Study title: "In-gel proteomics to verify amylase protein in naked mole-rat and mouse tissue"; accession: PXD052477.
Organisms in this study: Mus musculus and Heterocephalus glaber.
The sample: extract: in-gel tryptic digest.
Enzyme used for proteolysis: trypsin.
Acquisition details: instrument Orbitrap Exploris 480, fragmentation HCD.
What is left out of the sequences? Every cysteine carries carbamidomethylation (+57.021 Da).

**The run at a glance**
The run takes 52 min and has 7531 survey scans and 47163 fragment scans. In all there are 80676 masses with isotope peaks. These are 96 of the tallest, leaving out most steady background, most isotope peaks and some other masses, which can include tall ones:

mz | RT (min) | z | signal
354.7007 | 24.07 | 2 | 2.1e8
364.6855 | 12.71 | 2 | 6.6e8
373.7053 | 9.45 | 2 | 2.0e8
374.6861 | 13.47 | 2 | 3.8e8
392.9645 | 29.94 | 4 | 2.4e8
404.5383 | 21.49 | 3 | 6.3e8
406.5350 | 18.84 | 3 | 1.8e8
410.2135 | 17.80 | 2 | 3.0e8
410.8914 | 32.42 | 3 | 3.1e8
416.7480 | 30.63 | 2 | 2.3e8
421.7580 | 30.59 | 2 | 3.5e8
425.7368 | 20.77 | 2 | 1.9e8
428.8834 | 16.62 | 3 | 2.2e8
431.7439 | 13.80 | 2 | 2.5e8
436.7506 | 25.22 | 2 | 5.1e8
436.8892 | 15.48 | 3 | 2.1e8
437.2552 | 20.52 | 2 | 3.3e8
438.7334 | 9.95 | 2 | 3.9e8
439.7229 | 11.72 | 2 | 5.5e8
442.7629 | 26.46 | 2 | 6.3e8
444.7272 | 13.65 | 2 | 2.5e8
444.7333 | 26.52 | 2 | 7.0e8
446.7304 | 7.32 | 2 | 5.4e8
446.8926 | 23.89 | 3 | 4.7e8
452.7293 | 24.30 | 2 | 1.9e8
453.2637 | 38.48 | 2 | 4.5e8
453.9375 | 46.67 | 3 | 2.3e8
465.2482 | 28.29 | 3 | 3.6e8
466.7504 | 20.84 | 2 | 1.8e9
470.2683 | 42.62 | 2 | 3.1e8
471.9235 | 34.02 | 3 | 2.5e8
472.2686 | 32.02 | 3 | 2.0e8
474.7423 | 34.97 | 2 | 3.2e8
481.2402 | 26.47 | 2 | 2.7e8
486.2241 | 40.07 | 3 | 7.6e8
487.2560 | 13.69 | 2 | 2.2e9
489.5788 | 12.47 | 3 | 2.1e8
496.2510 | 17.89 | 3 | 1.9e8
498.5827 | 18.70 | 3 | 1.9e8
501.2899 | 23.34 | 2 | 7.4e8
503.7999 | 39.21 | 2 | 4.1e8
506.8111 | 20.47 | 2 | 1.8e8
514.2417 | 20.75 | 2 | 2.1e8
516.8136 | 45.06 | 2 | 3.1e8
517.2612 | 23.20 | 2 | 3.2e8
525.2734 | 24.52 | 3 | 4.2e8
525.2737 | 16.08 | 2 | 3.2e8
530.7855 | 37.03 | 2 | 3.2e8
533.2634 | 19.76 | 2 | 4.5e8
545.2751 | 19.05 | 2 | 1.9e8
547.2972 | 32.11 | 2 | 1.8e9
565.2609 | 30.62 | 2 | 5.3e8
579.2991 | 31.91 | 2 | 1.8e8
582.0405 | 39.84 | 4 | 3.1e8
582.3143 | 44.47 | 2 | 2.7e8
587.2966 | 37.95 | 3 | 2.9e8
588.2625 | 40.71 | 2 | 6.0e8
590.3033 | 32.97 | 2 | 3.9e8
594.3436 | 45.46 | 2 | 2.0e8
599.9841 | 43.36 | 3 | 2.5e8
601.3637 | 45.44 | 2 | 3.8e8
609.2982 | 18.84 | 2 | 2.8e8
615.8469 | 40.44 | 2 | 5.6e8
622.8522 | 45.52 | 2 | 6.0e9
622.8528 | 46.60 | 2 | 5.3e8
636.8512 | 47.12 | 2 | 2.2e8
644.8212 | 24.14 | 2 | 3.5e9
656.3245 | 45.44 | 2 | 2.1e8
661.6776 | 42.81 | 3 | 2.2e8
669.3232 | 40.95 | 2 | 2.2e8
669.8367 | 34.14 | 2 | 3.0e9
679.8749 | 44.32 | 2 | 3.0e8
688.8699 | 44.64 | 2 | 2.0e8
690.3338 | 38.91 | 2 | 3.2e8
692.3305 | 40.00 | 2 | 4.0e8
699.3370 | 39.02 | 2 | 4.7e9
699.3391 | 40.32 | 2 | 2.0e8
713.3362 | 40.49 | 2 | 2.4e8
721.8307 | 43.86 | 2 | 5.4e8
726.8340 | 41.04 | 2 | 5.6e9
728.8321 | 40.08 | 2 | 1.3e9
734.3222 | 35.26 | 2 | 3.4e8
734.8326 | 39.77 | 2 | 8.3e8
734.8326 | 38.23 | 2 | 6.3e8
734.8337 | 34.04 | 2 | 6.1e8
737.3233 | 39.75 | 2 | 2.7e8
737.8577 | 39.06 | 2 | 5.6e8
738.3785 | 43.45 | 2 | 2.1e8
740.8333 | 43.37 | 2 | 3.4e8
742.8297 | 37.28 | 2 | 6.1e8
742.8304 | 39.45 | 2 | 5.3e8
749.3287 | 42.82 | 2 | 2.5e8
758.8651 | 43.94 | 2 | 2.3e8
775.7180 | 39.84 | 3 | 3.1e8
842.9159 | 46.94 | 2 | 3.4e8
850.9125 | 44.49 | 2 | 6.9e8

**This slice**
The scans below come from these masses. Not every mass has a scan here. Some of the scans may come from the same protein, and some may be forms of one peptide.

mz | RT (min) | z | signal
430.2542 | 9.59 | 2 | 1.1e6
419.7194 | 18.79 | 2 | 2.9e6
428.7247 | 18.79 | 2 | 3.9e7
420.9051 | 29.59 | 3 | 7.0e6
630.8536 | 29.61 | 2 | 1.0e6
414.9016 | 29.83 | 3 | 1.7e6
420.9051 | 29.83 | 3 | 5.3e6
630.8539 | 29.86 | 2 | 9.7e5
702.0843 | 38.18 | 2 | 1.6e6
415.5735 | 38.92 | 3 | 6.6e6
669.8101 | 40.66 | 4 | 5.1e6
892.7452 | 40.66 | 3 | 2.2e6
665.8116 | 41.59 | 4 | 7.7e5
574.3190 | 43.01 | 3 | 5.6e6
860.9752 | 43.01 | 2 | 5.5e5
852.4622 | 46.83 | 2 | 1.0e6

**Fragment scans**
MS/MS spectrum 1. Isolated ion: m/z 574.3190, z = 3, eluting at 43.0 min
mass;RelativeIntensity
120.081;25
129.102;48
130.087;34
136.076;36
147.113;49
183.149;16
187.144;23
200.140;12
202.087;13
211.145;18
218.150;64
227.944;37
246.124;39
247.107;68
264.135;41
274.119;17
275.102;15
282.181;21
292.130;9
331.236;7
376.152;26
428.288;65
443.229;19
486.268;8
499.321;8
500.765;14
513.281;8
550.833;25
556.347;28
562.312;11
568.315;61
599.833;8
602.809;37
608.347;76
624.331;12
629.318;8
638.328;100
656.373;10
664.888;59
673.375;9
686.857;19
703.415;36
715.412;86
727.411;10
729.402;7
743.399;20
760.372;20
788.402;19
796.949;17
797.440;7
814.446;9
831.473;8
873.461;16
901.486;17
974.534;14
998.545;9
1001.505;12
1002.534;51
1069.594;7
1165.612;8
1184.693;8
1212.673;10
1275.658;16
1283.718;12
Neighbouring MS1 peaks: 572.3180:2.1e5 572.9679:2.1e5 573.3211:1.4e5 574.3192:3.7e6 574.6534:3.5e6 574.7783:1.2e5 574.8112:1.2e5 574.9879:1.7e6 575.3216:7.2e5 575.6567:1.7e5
Top candidate: QYTLDRIQFGAPLAK
Conf.: 0.99
Protein: Glutaryl-CoA dehydrogenase, mitochondrial (GW7_16083, G5BYW3, Heterocephalus glaber)
Marked peaks:
- 147.113: y1
- 218.150: y2
- 331.236: y3
- 428.288: y4
- 499.321: y5
- 556.347: y6
- 703.415: y7
- 831.473: y8
- 550.833: y10 2+
- 608.347: y11 2+
- 664.888: y12 2+
- 715.412: y13 2+
- 796.949: y14 2+
- 292.130: b2
- 1165.612: b9
- 129.102: y1-H2O
- 130.087: y1-NH3
- 200.140: y2-H2O
- 814.446: y8-NH3
- 599.833: y11-NH3 2+
- 656.373: y12-NH3 2+
- 274.119: b2-H2O
- 275.102: b2-NH3
- 376.152: b3-NH3
- 1001.505: b8-NH3
- 500.765: b8-H2O 2+
- 602.809: b10-H2O 2+
- 1275.658: b11-H2O
- 638.328: b11-H2O 2+
- 686.857: b12-H2O 2+
- 743.399: b13-H2O 2+
- 264.135: a2
- 568.315: p-H2O 3+
- 183.149: internal PL-CO
- 211.145: internal PL
- 282.181: internal APL
- 486.268: internal TLDR
- 513.281: internal DRIQ
- 120.081: imm(F)
- 136.076: imm(Y)

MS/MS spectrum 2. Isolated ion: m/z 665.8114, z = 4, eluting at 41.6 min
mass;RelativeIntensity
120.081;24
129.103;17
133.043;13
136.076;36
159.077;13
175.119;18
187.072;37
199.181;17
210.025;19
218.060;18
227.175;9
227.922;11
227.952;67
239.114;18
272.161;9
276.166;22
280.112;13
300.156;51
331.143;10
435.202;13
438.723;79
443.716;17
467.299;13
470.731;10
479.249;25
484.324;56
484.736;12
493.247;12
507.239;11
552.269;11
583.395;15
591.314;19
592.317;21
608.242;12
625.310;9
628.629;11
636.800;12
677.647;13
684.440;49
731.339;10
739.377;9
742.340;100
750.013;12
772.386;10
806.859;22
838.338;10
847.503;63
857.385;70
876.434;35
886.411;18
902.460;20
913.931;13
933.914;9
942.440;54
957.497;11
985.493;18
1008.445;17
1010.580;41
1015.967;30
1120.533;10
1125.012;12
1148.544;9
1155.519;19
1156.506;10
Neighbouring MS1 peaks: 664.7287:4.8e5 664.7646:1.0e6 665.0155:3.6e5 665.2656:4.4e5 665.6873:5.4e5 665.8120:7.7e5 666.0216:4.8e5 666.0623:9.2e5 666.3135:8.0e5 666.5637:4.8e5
Top candidate: GELLGCFGLTEPNHGSDPSRMETR
Conf.: 0.99
Protein: Glutaryl-CoA dehydrogenase, mitochondrial (GW7_16083, G5BYW3, Heterocephalus glaber)
Marked peaks:
- 175.119: y1
- 276.166: y2
- 876.434: y7
- 438.723: y7 2+
- 636.800: y11 2+
- 742.340: y13 2+
- 806.859: y14 2+
- 857.385: y15 2+
- 913.931: y16 2+
- 942.440: y17 2+
- 628.629: y17 3+
- 1015.967: y18 2+
- 677.647: y18 3+
- 750.013: y20 3+
- 187.072: b2
- 300.156: b3
- 933.914: y17-NH3 2+
- 159.077: a2
- 272.161: a3
- 199.181: internal LL-CO
- 218.060: internal GC
- 227.175: internal LL
- 331.143: internal LGC
- 608.242: internal PNHGSD
- 120.081: imm(F)
- 133.043: imm(C(cam))
Probable second peptide in the scan: KRGWDENVYYTVPLVR/3 at m/z 665.69, with y4 484.324, y5 583.395, y6 684.440, y7 847.503, b8 985.493, b9 1148.544

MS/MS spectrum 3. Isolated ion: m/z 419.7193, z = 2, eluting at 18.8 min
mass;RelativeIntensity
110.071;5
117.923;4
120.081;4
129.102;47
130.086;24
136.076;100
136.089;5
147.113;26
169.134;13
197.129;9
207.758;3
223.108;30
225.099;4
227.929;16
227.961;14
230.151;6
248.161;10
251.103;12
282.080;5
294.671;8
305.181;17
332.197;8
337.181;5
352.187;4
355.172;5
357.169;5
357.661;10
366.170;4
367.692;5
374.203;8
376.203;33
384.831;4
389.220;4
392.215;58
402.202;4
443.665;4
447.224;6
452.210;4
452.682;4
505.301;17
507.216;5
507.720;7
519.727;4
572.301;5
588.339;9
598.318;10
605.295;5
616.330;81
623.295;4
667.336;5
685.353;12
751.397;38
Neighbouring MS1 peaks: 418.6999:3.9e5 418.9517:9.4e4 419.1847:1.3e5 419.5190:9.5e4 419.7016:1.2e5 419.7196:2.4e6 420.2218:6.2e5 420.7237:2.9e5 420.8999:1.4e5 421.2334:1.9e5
Top candidate: SYT[-18.0106]LSGTK
Conf.: 0.90
Protein: Glutaryl-CoA dehydrogenase, mitochondrial (GW7_16083, G5BYW3, Heterocephalus glaber)
Marked peaks:
- 147.113: y1
- 248.161: y2
- 305.181: y3
- 392.215: y4
- 505.301: y5
- 588.339: y6
- 294.671: y6 2+
- 751.397: y7
- 376.203: y7 2+
- 251.103: b2
- 447.224: b4
- 129.102: y1-H2O
- 130.086: y1-NH3
- 230.151: y2-H2O
- 374.203: y4-H2O
- 367.692: y7-NH3 2+
- 223.108: a2
- 169.134: internal T[-18.0106]L-CO
- 197.129: internal T[-18.0106]L
- 136.076: imm(Y)

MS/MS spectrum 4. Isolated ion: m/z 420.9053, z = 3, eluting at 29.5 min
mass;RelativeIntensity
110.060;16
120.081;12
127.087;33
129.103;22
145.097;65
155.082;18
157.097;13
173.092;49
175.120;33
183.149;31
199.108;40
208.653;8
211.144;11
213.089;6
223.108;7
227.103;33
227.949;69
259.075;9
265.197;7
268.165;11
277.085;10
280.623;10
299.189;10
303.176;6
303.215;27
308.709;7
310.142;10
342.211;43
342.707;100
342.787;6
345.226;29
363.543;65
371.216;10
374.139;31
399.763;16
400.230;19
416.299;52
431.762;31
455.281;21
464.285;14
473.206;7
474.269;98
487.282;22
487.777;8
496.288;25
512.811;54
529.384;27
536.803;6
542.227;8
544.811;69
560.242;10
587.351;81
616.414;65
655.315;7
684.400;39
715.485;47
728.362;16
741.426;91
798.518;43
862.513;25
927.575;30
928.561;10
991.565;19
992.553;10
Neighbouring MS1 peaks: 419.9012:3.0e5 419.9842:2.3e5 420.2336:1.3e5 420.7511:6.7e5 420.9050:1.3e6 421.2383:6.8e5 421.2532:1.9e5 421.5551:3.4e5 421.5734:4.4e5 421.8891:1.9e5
Top candidate: ATPEM[+15.9949]VSLLKR
Conf.: 0.99
Protein: Glutaryl-CoA dehydrogenase, mitochondrial (GW7_16083, G5BYW3, Heterocephalus glaber)
Marked peaks:
- 175.120: y1
- 303.215: y2
- 416.299: y3
- 208.653: y3 2+
- 529.384: y4
- 265.197: y4 2+
- 616.414: y5
- 308.709: y5 2+
- 715.485: y6
- 862.513: y7
- 431.762: y7 2+
- 991.565: y8
- 496.288: y8 2+
- 544.811: y9 2+
- 363.543: y9 3+
- 173.092: b2
- 798.518: y7-CH4SO
- 399.763: y7-CH4SO 2+
- 464.285: y8-CH4SO 2+
- 487.282: y8-H2O 2+
- 487.777: y8-NH3 2+
- 512.811: y9-CH4SO 2+
- 155.082: b2-H2O
- 145.097: a2
- 374.139: internal PEM[+15.9949]
- 473.206: internal PEM[+15.9949]V
- 560.242: internal PEM[+15.9949]VS

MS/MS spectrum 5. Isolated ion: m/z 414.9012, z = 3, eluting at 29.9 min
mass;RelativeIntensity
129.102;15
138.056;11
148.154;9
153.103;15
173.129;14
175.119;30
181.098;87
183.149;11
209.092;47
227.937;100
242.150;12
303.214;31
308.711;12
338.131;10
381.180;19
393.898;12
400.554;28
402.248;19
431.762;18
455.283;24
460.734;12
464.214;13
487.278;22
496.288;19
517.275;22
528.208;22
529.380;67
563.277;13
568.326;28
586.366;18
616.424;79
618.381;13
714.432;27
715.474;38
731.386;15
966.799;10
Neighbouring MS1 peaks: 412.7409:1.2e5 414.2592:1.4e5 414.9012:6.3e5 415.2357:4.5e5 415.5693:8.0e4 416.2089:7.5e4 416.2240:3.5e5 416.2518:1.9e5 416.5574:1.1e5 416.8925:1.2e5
Against scan 4, the neutral mass is about 18.01 Da lighter. The peaks in common include that scan's y1, y2, y4, y5, y5 2+, y6, y7 2+ and y8 2+.
Top candidate: AT[-18.0106]PEM[+15.9949]VSLLKR
Conf.: 0.50
Alternatives: ATPE[-18.0106]M[+15.9949]VSLLKR (confidence 0.40)
These differ only in where the modification sits.
Protein: Glutaryl-CoA dehydrogenase, mitochondrial (GW7_16083, G5BYW3, Heterocephalus glaber)
Marked peaks (best match):
- 175.119: y1
- 303.214: y2
- 529.380: y4
- 616.424: y5
- 308.711: y5 2+
- 715.474: y6
- 431.762: y7 2+
- 496.288: y8 2+
- 381.180: b4
- 528.208: b5
- 487.278: y8-H2O 2+
- 464.214: b5-CH4SO

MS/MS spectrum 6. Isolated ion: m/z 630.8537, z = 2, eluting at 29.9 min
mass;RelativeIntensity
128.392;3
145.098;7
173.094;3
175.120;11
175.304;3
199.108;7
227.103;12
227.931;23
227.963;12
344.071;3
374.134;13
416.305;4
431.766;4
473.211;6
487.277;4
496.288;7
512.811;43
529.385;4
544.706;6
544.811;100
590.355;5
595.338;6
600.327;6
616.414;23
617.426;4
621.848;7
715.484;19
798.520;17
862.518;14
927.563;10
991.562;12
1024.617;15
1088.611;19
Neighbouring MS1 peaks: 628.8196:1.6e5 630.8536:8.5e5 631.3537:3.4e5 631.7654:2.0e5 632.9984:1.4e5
The same neutral mass as scan 4, in a different charge state and at about the same time. Shared peaks include scan 4's y4, y5, y6, y7, y7 2+, y8, y8 2+ and y9 2+.
Top candidate: ATPEM[+15.9949]VSLLKR
Conf.: 0.99
Protein: Glutaryl-CoA dehydrogenase, mitochondrial (GW7_16083, G5BYW3, Heterocephalus glaber)
Marked peaks:
- 175.120: y1
- 416.305: y3
- 529.385: y4
- 616.414: y5
- 715.484: y6
- 862.518: y7
- 431.766: y7 2+
- 991.562: y8
- 496.288: y8 2+
- 1088.611: y9
- 544.811: y9 2+
- 595.338: y10 2+
- 173.094: b2
- 798.520: y7-CH4SO
- 927.563: y8-CH4SO
- 487.277: y8-H2O 2+
- 1024.617: y9-CH4SO
- 512.811: y9-CH4SO 2+
- 145.098: a2
- 621.848: p-H2O 2+
- 199.108: internal TP
- 227.103: internal PE
- 473.211: internal PEM[+15.9949]V

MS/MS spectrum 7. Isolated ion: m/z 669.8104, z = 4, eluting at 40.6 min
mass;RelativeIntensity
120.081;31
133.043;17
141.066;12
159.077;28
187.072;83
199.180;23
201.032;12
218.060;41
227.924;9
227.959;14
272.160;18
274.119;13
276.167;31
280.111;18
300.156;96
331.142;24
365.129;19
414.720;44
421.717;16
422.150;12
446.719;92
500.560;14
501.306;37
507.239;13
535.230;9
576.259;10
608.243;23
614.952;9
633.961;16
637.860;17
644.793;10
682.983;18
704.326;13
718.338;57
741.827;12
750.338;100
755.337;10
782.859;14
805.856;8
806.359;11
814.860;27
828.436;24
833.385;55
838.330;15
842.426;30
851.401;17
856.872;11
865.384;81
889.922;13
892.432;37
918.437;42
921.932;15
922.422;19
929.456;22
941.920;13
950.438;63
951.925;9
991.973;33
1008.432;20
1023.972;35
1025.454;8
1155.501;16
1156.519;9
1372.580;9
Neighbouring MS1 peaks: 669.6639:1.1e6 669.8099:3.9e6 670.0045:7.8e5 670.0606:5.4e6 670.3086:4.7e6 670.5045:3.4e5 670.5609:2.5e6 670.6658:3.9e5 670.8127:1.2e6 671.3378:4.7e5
Compared with scan 2, the neutral mass is about 16.00 Da heavier. Shared peaks include that scan's b2, b3 and y2. Moved by the same mass, divided by the ion's charge: scan 2's y7 to 892.432, y7 2+ to 446.719, y11 2+ to 644.793, y13 2+ to 750.338, y14 2+ to 814.860.
Top candidate: GELLGCFGLTEPNHGSDPSRM[+15.9949]ETR
Conf.: 0.99
Protein: Glutaryl-CoA dehydrogenase, mitochondrial (GW7_16083, G5BYW3, Heterocephalus glaber)
Marked peaks:
- 276.167: y2
- 892.432: y7
- 446.719: y7 2+
- 576.259: y10 2+
- 644.793: y11 2+
- 750.338: y13 2+
- 500.560: y13 3+
- 814.860: y14 2+
- 865.384: y15 2+
- 921.932: y16 2+
- 614.952: y16 3+
- 950.438: y17 2+
- 633.961: y17 3+
- 1023.972: y18 2+
- 682.983: y18 3+
- 755.337: y20 3+
- 187.072: b2
- 300.156: b3
- 828.436: y7-CH4SO
- 414.720: y7-CH4SO 2+
- 718.338: y13-CH4SO 2+
- 741.827: y13-NH3 2+
- 805.856: y14-H2O 2+
- 833.385: y15-CH4SO 2+
- 856.872: y15-NH3 2+
- 889.922: y16-CH4SO 2+
- 918.437: y17-CH4SO 2+
- 941.920: y17-NH3 2+
- 991.973: y18-CH4SO 2+
- 929.456: b9-H2O
- 782.859: b15-H2O 2+
- 159.077: a2
- 272.160: a3
- 218.060: internal GC
- 331.142: internal LGC
- 365.129: internal GCF
- 422.150: internal GCFG
- 608.243: internal PNHGSD
- 120.081: imm(F)
- 133.043: imm(C(cam))
- 806.359: y14-H2O 2+ iso1

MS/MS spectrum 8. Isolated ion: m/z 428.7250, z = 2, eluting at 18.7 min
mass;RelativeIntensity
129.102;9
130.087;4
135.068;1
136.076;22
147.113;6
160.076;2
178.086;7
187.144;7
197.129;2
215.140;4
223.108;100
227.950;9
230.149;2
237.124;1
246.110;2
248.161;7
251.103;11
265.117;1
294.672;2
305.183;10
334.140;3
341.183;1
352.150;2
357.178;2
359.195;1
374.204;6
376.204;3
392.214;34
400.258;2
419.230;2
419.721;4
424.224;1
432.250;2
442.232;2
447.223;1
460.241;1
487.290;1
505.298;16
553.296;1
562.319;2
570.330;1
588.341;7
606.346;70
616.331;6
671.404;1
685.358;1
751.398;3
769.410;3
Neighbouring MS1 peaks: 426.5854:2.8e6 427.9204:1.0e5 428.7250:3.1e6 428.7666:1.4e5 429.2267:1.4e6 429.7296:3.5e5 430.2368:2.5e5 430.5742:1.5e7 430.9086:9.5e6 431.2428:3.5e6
Against scan 3, the neutral mass is about 18.01 Da heavier. Shared peaks include that scan's b2, y1, y2, y3, y4 and y5. Shifted by that mass: scan 3's y6 to 606.346, y7 to 769.410.
Top candidate: SYTLSGTK
Conf.: 0.99
Protein: Glutaryl-CoA dehydrogenase, mitochondrial (GW7_16083, G5BYW3, Heterocephalus glaber)
Marked peaks:
- 147.113: y1
- 248.161: y2
- 305.183: y3
- 392.214: y4
- 505.298: y5
- 606.346: y6
- 769.410: y7
- 251.103: b2
- 352.150: b3
- 129.102: y1-H2O
- 130.087: y1-NH3
- 230.149: y2-H2O
- 374.204: y4-H2O
- 487.290: y5-H2O
- 588.341: y6-H2O
- 294.672: y6-H2O 2+
- 751.398: y7-H2O
- 376.204: y7-H2O 2+
- 334.140: b3-H2O
- 447.223: b4-H2O
- 223.108: a2
- 419.721: p-H2O 2+
- 187.144: internal TL-CO
- 197.129: internal TL-H2O
- 215.140: internal TL
- 237.124: internal YT-CO
- 246.110: internal SGT
- 265.117: internal YT
- 359.195: internal TLSG
- 136.076: imm(Y)

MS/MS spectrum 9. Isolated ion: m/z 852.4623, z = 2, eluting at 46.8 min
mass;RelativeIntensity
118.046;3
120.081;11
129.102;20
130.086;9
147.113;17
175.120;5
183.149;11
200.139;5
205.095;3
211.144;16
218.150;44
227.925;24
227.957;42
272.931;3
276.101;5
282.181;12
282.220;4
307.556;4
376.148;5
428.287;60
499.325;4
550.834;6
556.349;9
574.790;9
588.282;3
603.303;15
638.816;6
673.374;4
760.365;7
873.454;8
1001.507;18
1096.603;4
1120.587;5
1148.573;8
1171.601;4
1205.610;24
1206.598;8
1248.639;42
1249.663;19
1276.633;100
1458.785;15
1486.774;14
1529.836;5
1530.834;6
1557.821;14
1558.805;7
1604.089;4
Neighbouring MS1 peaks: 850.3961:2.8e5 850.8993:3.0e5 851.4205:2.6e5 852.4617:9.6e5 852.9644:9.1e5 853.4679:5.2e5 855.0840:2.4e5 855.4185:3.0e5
Compared with scan 1, this peptide measures about 17.03 Da lighter. Recurring here: that scan's y1, y2, y4, y5, y6 and y10 2+. Shifted by that mass: scan 1's b9 to 1148.573.
Top candidate: [-17.0265]-QYTLDRIQFGAPLAK
Conf.: 0.99
Protein: Glutaryl-CoA dehydrogenase, mitochondrial (GW7_16083, G5BYW3, Heterocephalus glaber)
Marked peaks:
- 147.113: y1
- 218.150: y2
- 428.287: y4
- 499.325: y5
- 556.349: y6
- 550.834: y10 2+
- 376.148: b3
- 760.365: b6
- 873.454: b7
- 1001.507: b8
- 1148.573: b9
- 574.790: b9 2+
- 1205.610: b10
- 603.303: b10 2+
- 1276.633: b11
- 638.816: b11 2+
- 1486.774: b13
- 1557.821: b14
- 129.102: y1-H2O
- 130.086: y1-NH3
- 200.139: y2-H2O
- 1120.587: a9
- 1248.639: a11
- 1458.785: a13
- 183.149: internal PL-CO
- 211.144: internal PL
- 282.181: internal APL
- 120.081: imm(F)

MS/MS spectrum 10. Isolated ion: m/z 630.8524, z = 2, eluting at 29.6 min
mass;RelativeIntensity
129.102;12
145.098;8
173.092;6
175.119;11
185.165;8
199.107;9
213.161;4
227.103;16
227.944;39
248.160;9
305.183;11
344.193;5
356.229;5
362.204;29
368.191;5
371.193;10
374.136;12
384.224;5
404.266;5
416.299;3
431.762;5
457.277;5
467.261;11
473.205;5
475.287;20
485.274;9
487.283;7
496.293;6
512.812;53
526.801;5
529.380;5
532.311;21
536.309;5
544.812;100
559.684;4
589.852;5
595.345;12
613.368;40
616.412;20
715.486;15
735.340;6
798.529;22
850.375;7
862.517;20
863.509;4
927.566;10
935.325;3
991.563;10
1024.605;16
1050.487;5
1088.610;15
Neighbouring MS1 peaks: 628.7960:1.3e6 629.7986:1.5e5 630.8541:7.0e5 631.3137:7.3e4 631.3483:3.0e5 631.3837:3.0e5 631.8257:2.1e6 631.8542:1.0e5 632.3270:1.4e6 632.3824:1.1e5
The same precursor as scan 6 and at about the same time. The peaks in common include that scan's y6, y7, y7 2+, y8, y8 2+, y9, y9 2+ and y10 2+.
Top candidate: ATPEM[+15.9949]VSLLKR
Conf.: 0.99
Protein: Glutaryl-CoA dehydrogenase, mitochondrial (GW7_16083, G5BYW3, Heterocephalus glaber)
Marked peaks:
- 175.119: y1
- 416.299: y3
- 529.380: y4
- 616.412: y5
- 715.486: y6
- 862.517: y7
- 431.762: y7 2+
- 991.563: y8
- 496.293: y8 2+
- 1088.610: y9
- 544.812: y9 2+
- 595.345: y10 2+
- 173.092: b2
- 927.566: y8-CH4SO
- 487.283: y8-H2O 2+
- 512.812: y9-CH4SO 2+
- 145.098: a2
- 374.136: internal PEM[+15.9949]
- 473.205: internal PEM[+15.9949]V

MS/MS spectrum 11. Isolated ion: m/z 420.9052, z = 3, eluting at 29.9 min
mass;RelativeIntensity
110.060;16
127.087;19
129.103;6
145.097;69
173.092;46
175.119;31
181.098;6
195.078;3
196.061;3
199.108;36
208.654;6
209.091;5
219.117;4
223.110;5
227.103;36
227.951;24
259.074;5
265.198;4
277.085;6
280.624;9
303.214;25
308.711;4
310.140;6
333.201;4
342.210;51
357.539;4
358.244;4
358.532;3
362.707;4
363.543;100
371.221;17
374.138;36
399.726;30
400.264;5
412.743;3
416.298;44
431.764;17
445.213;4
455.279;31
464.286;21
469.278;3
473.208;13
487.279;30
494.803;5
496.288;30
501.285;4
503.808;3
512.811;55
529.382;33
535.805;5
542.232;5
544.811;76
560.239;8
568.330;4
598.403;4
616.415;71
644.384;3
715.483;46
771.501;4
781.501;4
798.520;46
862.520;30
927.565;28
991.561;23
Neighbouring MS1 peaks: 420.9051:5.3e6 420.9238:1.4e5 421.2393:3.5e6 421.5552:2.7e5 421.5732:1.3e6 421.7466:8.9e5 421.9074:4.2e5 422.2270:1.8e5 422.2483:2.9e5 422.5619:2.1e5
The same precursor as scan 4 and at about the same time. The peaks in common include scan 4's y5 2+, y6, y7, y7 2+, y8, y8 2+, y9 2+ and y9 3+.
Top candidate: ATPEM[+15.9949]VSLLKR
Conf.: 0.99
Protein: Glutaryl-CoA dehydrogenase, mitochondrial (GW7_16083, G5BYW3, Heterocephalus glaber)
Marked peaks:
- 175.119: y1
- 303.214: y2
- 416.298: y3
- 208.654: y3 2+
- 529.382: y4
- 265.198: y4 2+
- 616.415: y5
- 308.711: y5 2+
- 715.483: y6
- 358.244: y6 2+
- 862.520: y7
- 431.764: y7 2+
- 991.561: y8
- 496.288: y8 2+
- 544.811: y9 2+
- 363.543: y9 3+
- 173.092: b2
- 598.403: y5-H2O
- 798.520: y7-CH4SO
- 927.565: y8-CH4SO
- 464.286: y8-CH4SO 2+
- 487.279: y8-H2O 2+
- 512.811: y9-CH4SO 2+
- 535.805: y9-H2O 2+
- 145.097: a2
- 181.098: internal TP-H2O
- 199.108: internal TP
- 209.091: internal PE-H2O
- 227.103: internal PE
- 259.074: internal EM[+15.9949]-H2O
- 277.085: internal EM[+15.9949]
- 374.138: internal PEM[+15.9949]
- 473.208: internal PEM[+15.9949]V
- 560.239: internal PEM[+15.9949]VS

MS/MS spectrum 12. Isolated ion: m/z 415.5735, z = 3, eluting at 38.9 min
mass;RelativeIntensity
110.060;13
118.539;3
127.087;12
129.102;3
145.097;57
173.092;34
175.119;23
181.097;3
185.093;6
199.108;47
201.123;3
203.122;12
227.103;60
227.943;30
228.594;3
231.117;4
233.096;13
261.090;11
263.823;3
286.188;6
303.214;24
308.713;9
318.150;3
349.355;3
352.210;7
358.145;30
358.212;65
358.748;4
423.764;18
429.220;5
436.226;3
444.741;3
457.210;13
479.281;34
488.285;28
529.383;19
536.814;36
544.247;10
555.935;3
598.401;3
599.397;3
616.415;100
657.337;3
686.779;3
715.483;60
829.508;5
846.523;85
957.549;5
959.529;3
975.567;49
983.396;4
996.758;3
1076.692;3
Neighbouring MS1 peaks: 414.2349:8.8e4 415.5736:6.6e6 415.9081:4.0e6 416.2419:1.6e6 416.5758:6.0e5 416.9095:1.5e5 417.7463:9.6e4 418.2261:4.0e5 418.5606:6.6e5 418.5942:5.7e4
Compared with scan 10, the neutral mass is about 15.99 Da lighter. The peaks in common include scan 10's b2, y1, y4, y5 and y6. Shifted by that mass, divided by the ion's charge: scan 10's y7 to 846.523, y7 2+ to 423.764, y8 to 975.567, y8 2+ to 488.285, y9 2+ to 536.814.
Top candidate: ATPEMVSLLKR
Conf.: 0.99
Protein: Glutaryl-CoA dehydrogenase, mitochondrial (GW7_16083, G5BYW3, Heterocephalus glaber)
Marked peaks:
- 175.119: y1
- 303.214: y2
- 529.383: y4
- 616.415: y5
- 308.713: y5 2+
- 715.483: y6
- 846.523: y7
- 423.764: y7 2+
- 975.567: y8
- 488.285: y8 2+
- 536.814: y9 2+
- 358.212: y9 3+
- 173.092: b2
- 286.188: y2-NH3
- 598.401: y5-H2O
- 957.549: y8-H2O
- 479.281: y8-H2O 2+
- 145.097: a2
- 181.097: internal TP-H2O
- 199.108: internal TP
- 201.123: internal SL
- 203.122: internal MV-CO
- 227.103: internal PE
- 231.117: internal MV
- 233.096: internal EM-CO
- 261.090: internal EM
- 318.150: internal MVS
- 358.145: internal PEM
- 457.210: internal PEMV
- 544.247: internal PEMVS

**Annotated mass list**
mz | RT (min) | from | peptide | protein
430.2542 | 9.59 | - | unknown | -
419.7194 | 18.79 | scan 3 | SYT[-18.0106]LSGTK | Glutaryl-CoA dehydrogenase, mitochondrial (G5BYW3)
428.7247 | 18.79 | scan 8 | SYTLSGTK | Glutaryl-CoA dehydrogenase, mitochondrial (G5BYW3)
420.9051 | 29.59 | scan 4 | ATPEM[+15.9949]VSLLKR | Glutaryl-CoA dehydrogenase, mitochondrial (G5BYW3)
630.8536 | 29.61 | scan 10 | ATPEM[+15.9949]VSLLKR | Glutaryl-CoA dehydrogenase, mitochondrial (G5BYW3)
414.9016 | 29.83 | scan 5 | AT[-18.0106]PEM[+15.9949]VSLLKR (site uncertain) | Glutaryl-CoA dehydrogenase, mitochondrial (G5BYW3)
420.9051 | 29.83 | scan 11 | ATPEM[+15.9949]VSLLKR | Glutaryl-CoA dehydrogenase, mitochondrial (G5BYW3)
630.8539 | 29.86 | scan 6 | ATPEM[+15.9949]VSLLKR | Glutaryl-CoA dehydrogenase, mitochondrial (G5BYW3)
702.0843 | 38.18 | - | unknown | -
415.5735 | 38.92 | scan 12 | ATPEMVSLLKR | Glutaryl-CoA dehydrogenase, mitochondrial (G5BYW3)
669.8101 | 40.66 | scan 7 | GELLGCFGLTEPNHGSDPSRM[+15.9949]ETR | Glutaryl-CoA dehydrogenase, mitochondrial (G5BYW3)
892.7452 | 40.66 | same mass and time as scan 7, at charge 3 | GELLGCFGLTEPNHGSDPSRM[+15.9949]ETR | Glutaryl-CoA dehydrogenase, mitochondrial (G5BYW3)
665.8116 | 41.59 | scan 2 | GELLGCFGLTEPNHGSDPSRMETR | Glutaryl-CoA dehydrogenase, mitochondrial (G5BYW3)
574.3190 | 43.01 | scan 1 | QYTLDRIQFGAPLAK | Glutaryl-CoA dehydrogenase, mitochondrial (G5BYW3)
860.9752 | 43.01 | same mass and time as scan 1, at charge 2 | QYTLDRIQFGAPLAK | Glutaryl-CoA dehydrogenase, mitochondrial (G5BYW3)
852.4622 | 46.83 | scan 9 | [-17.0265]-QYTLDRIQFGAPLAK | Glutaryl-CoA dehydrogenase, mitochondrial (G5BYW3)

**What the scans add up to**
- Scans 1, 2, 3, 4, 5, 6, 7, 8, 9, 10, 11 and 12: 4 peptides of Glutaryl-CoA dehydrogenase, mitochondrial (GW7_16083, G5BYW3, Heterocephalus glaber). These scans cover residues 172-195, 204-211, 315-329 and 363-373 of its 439 residues.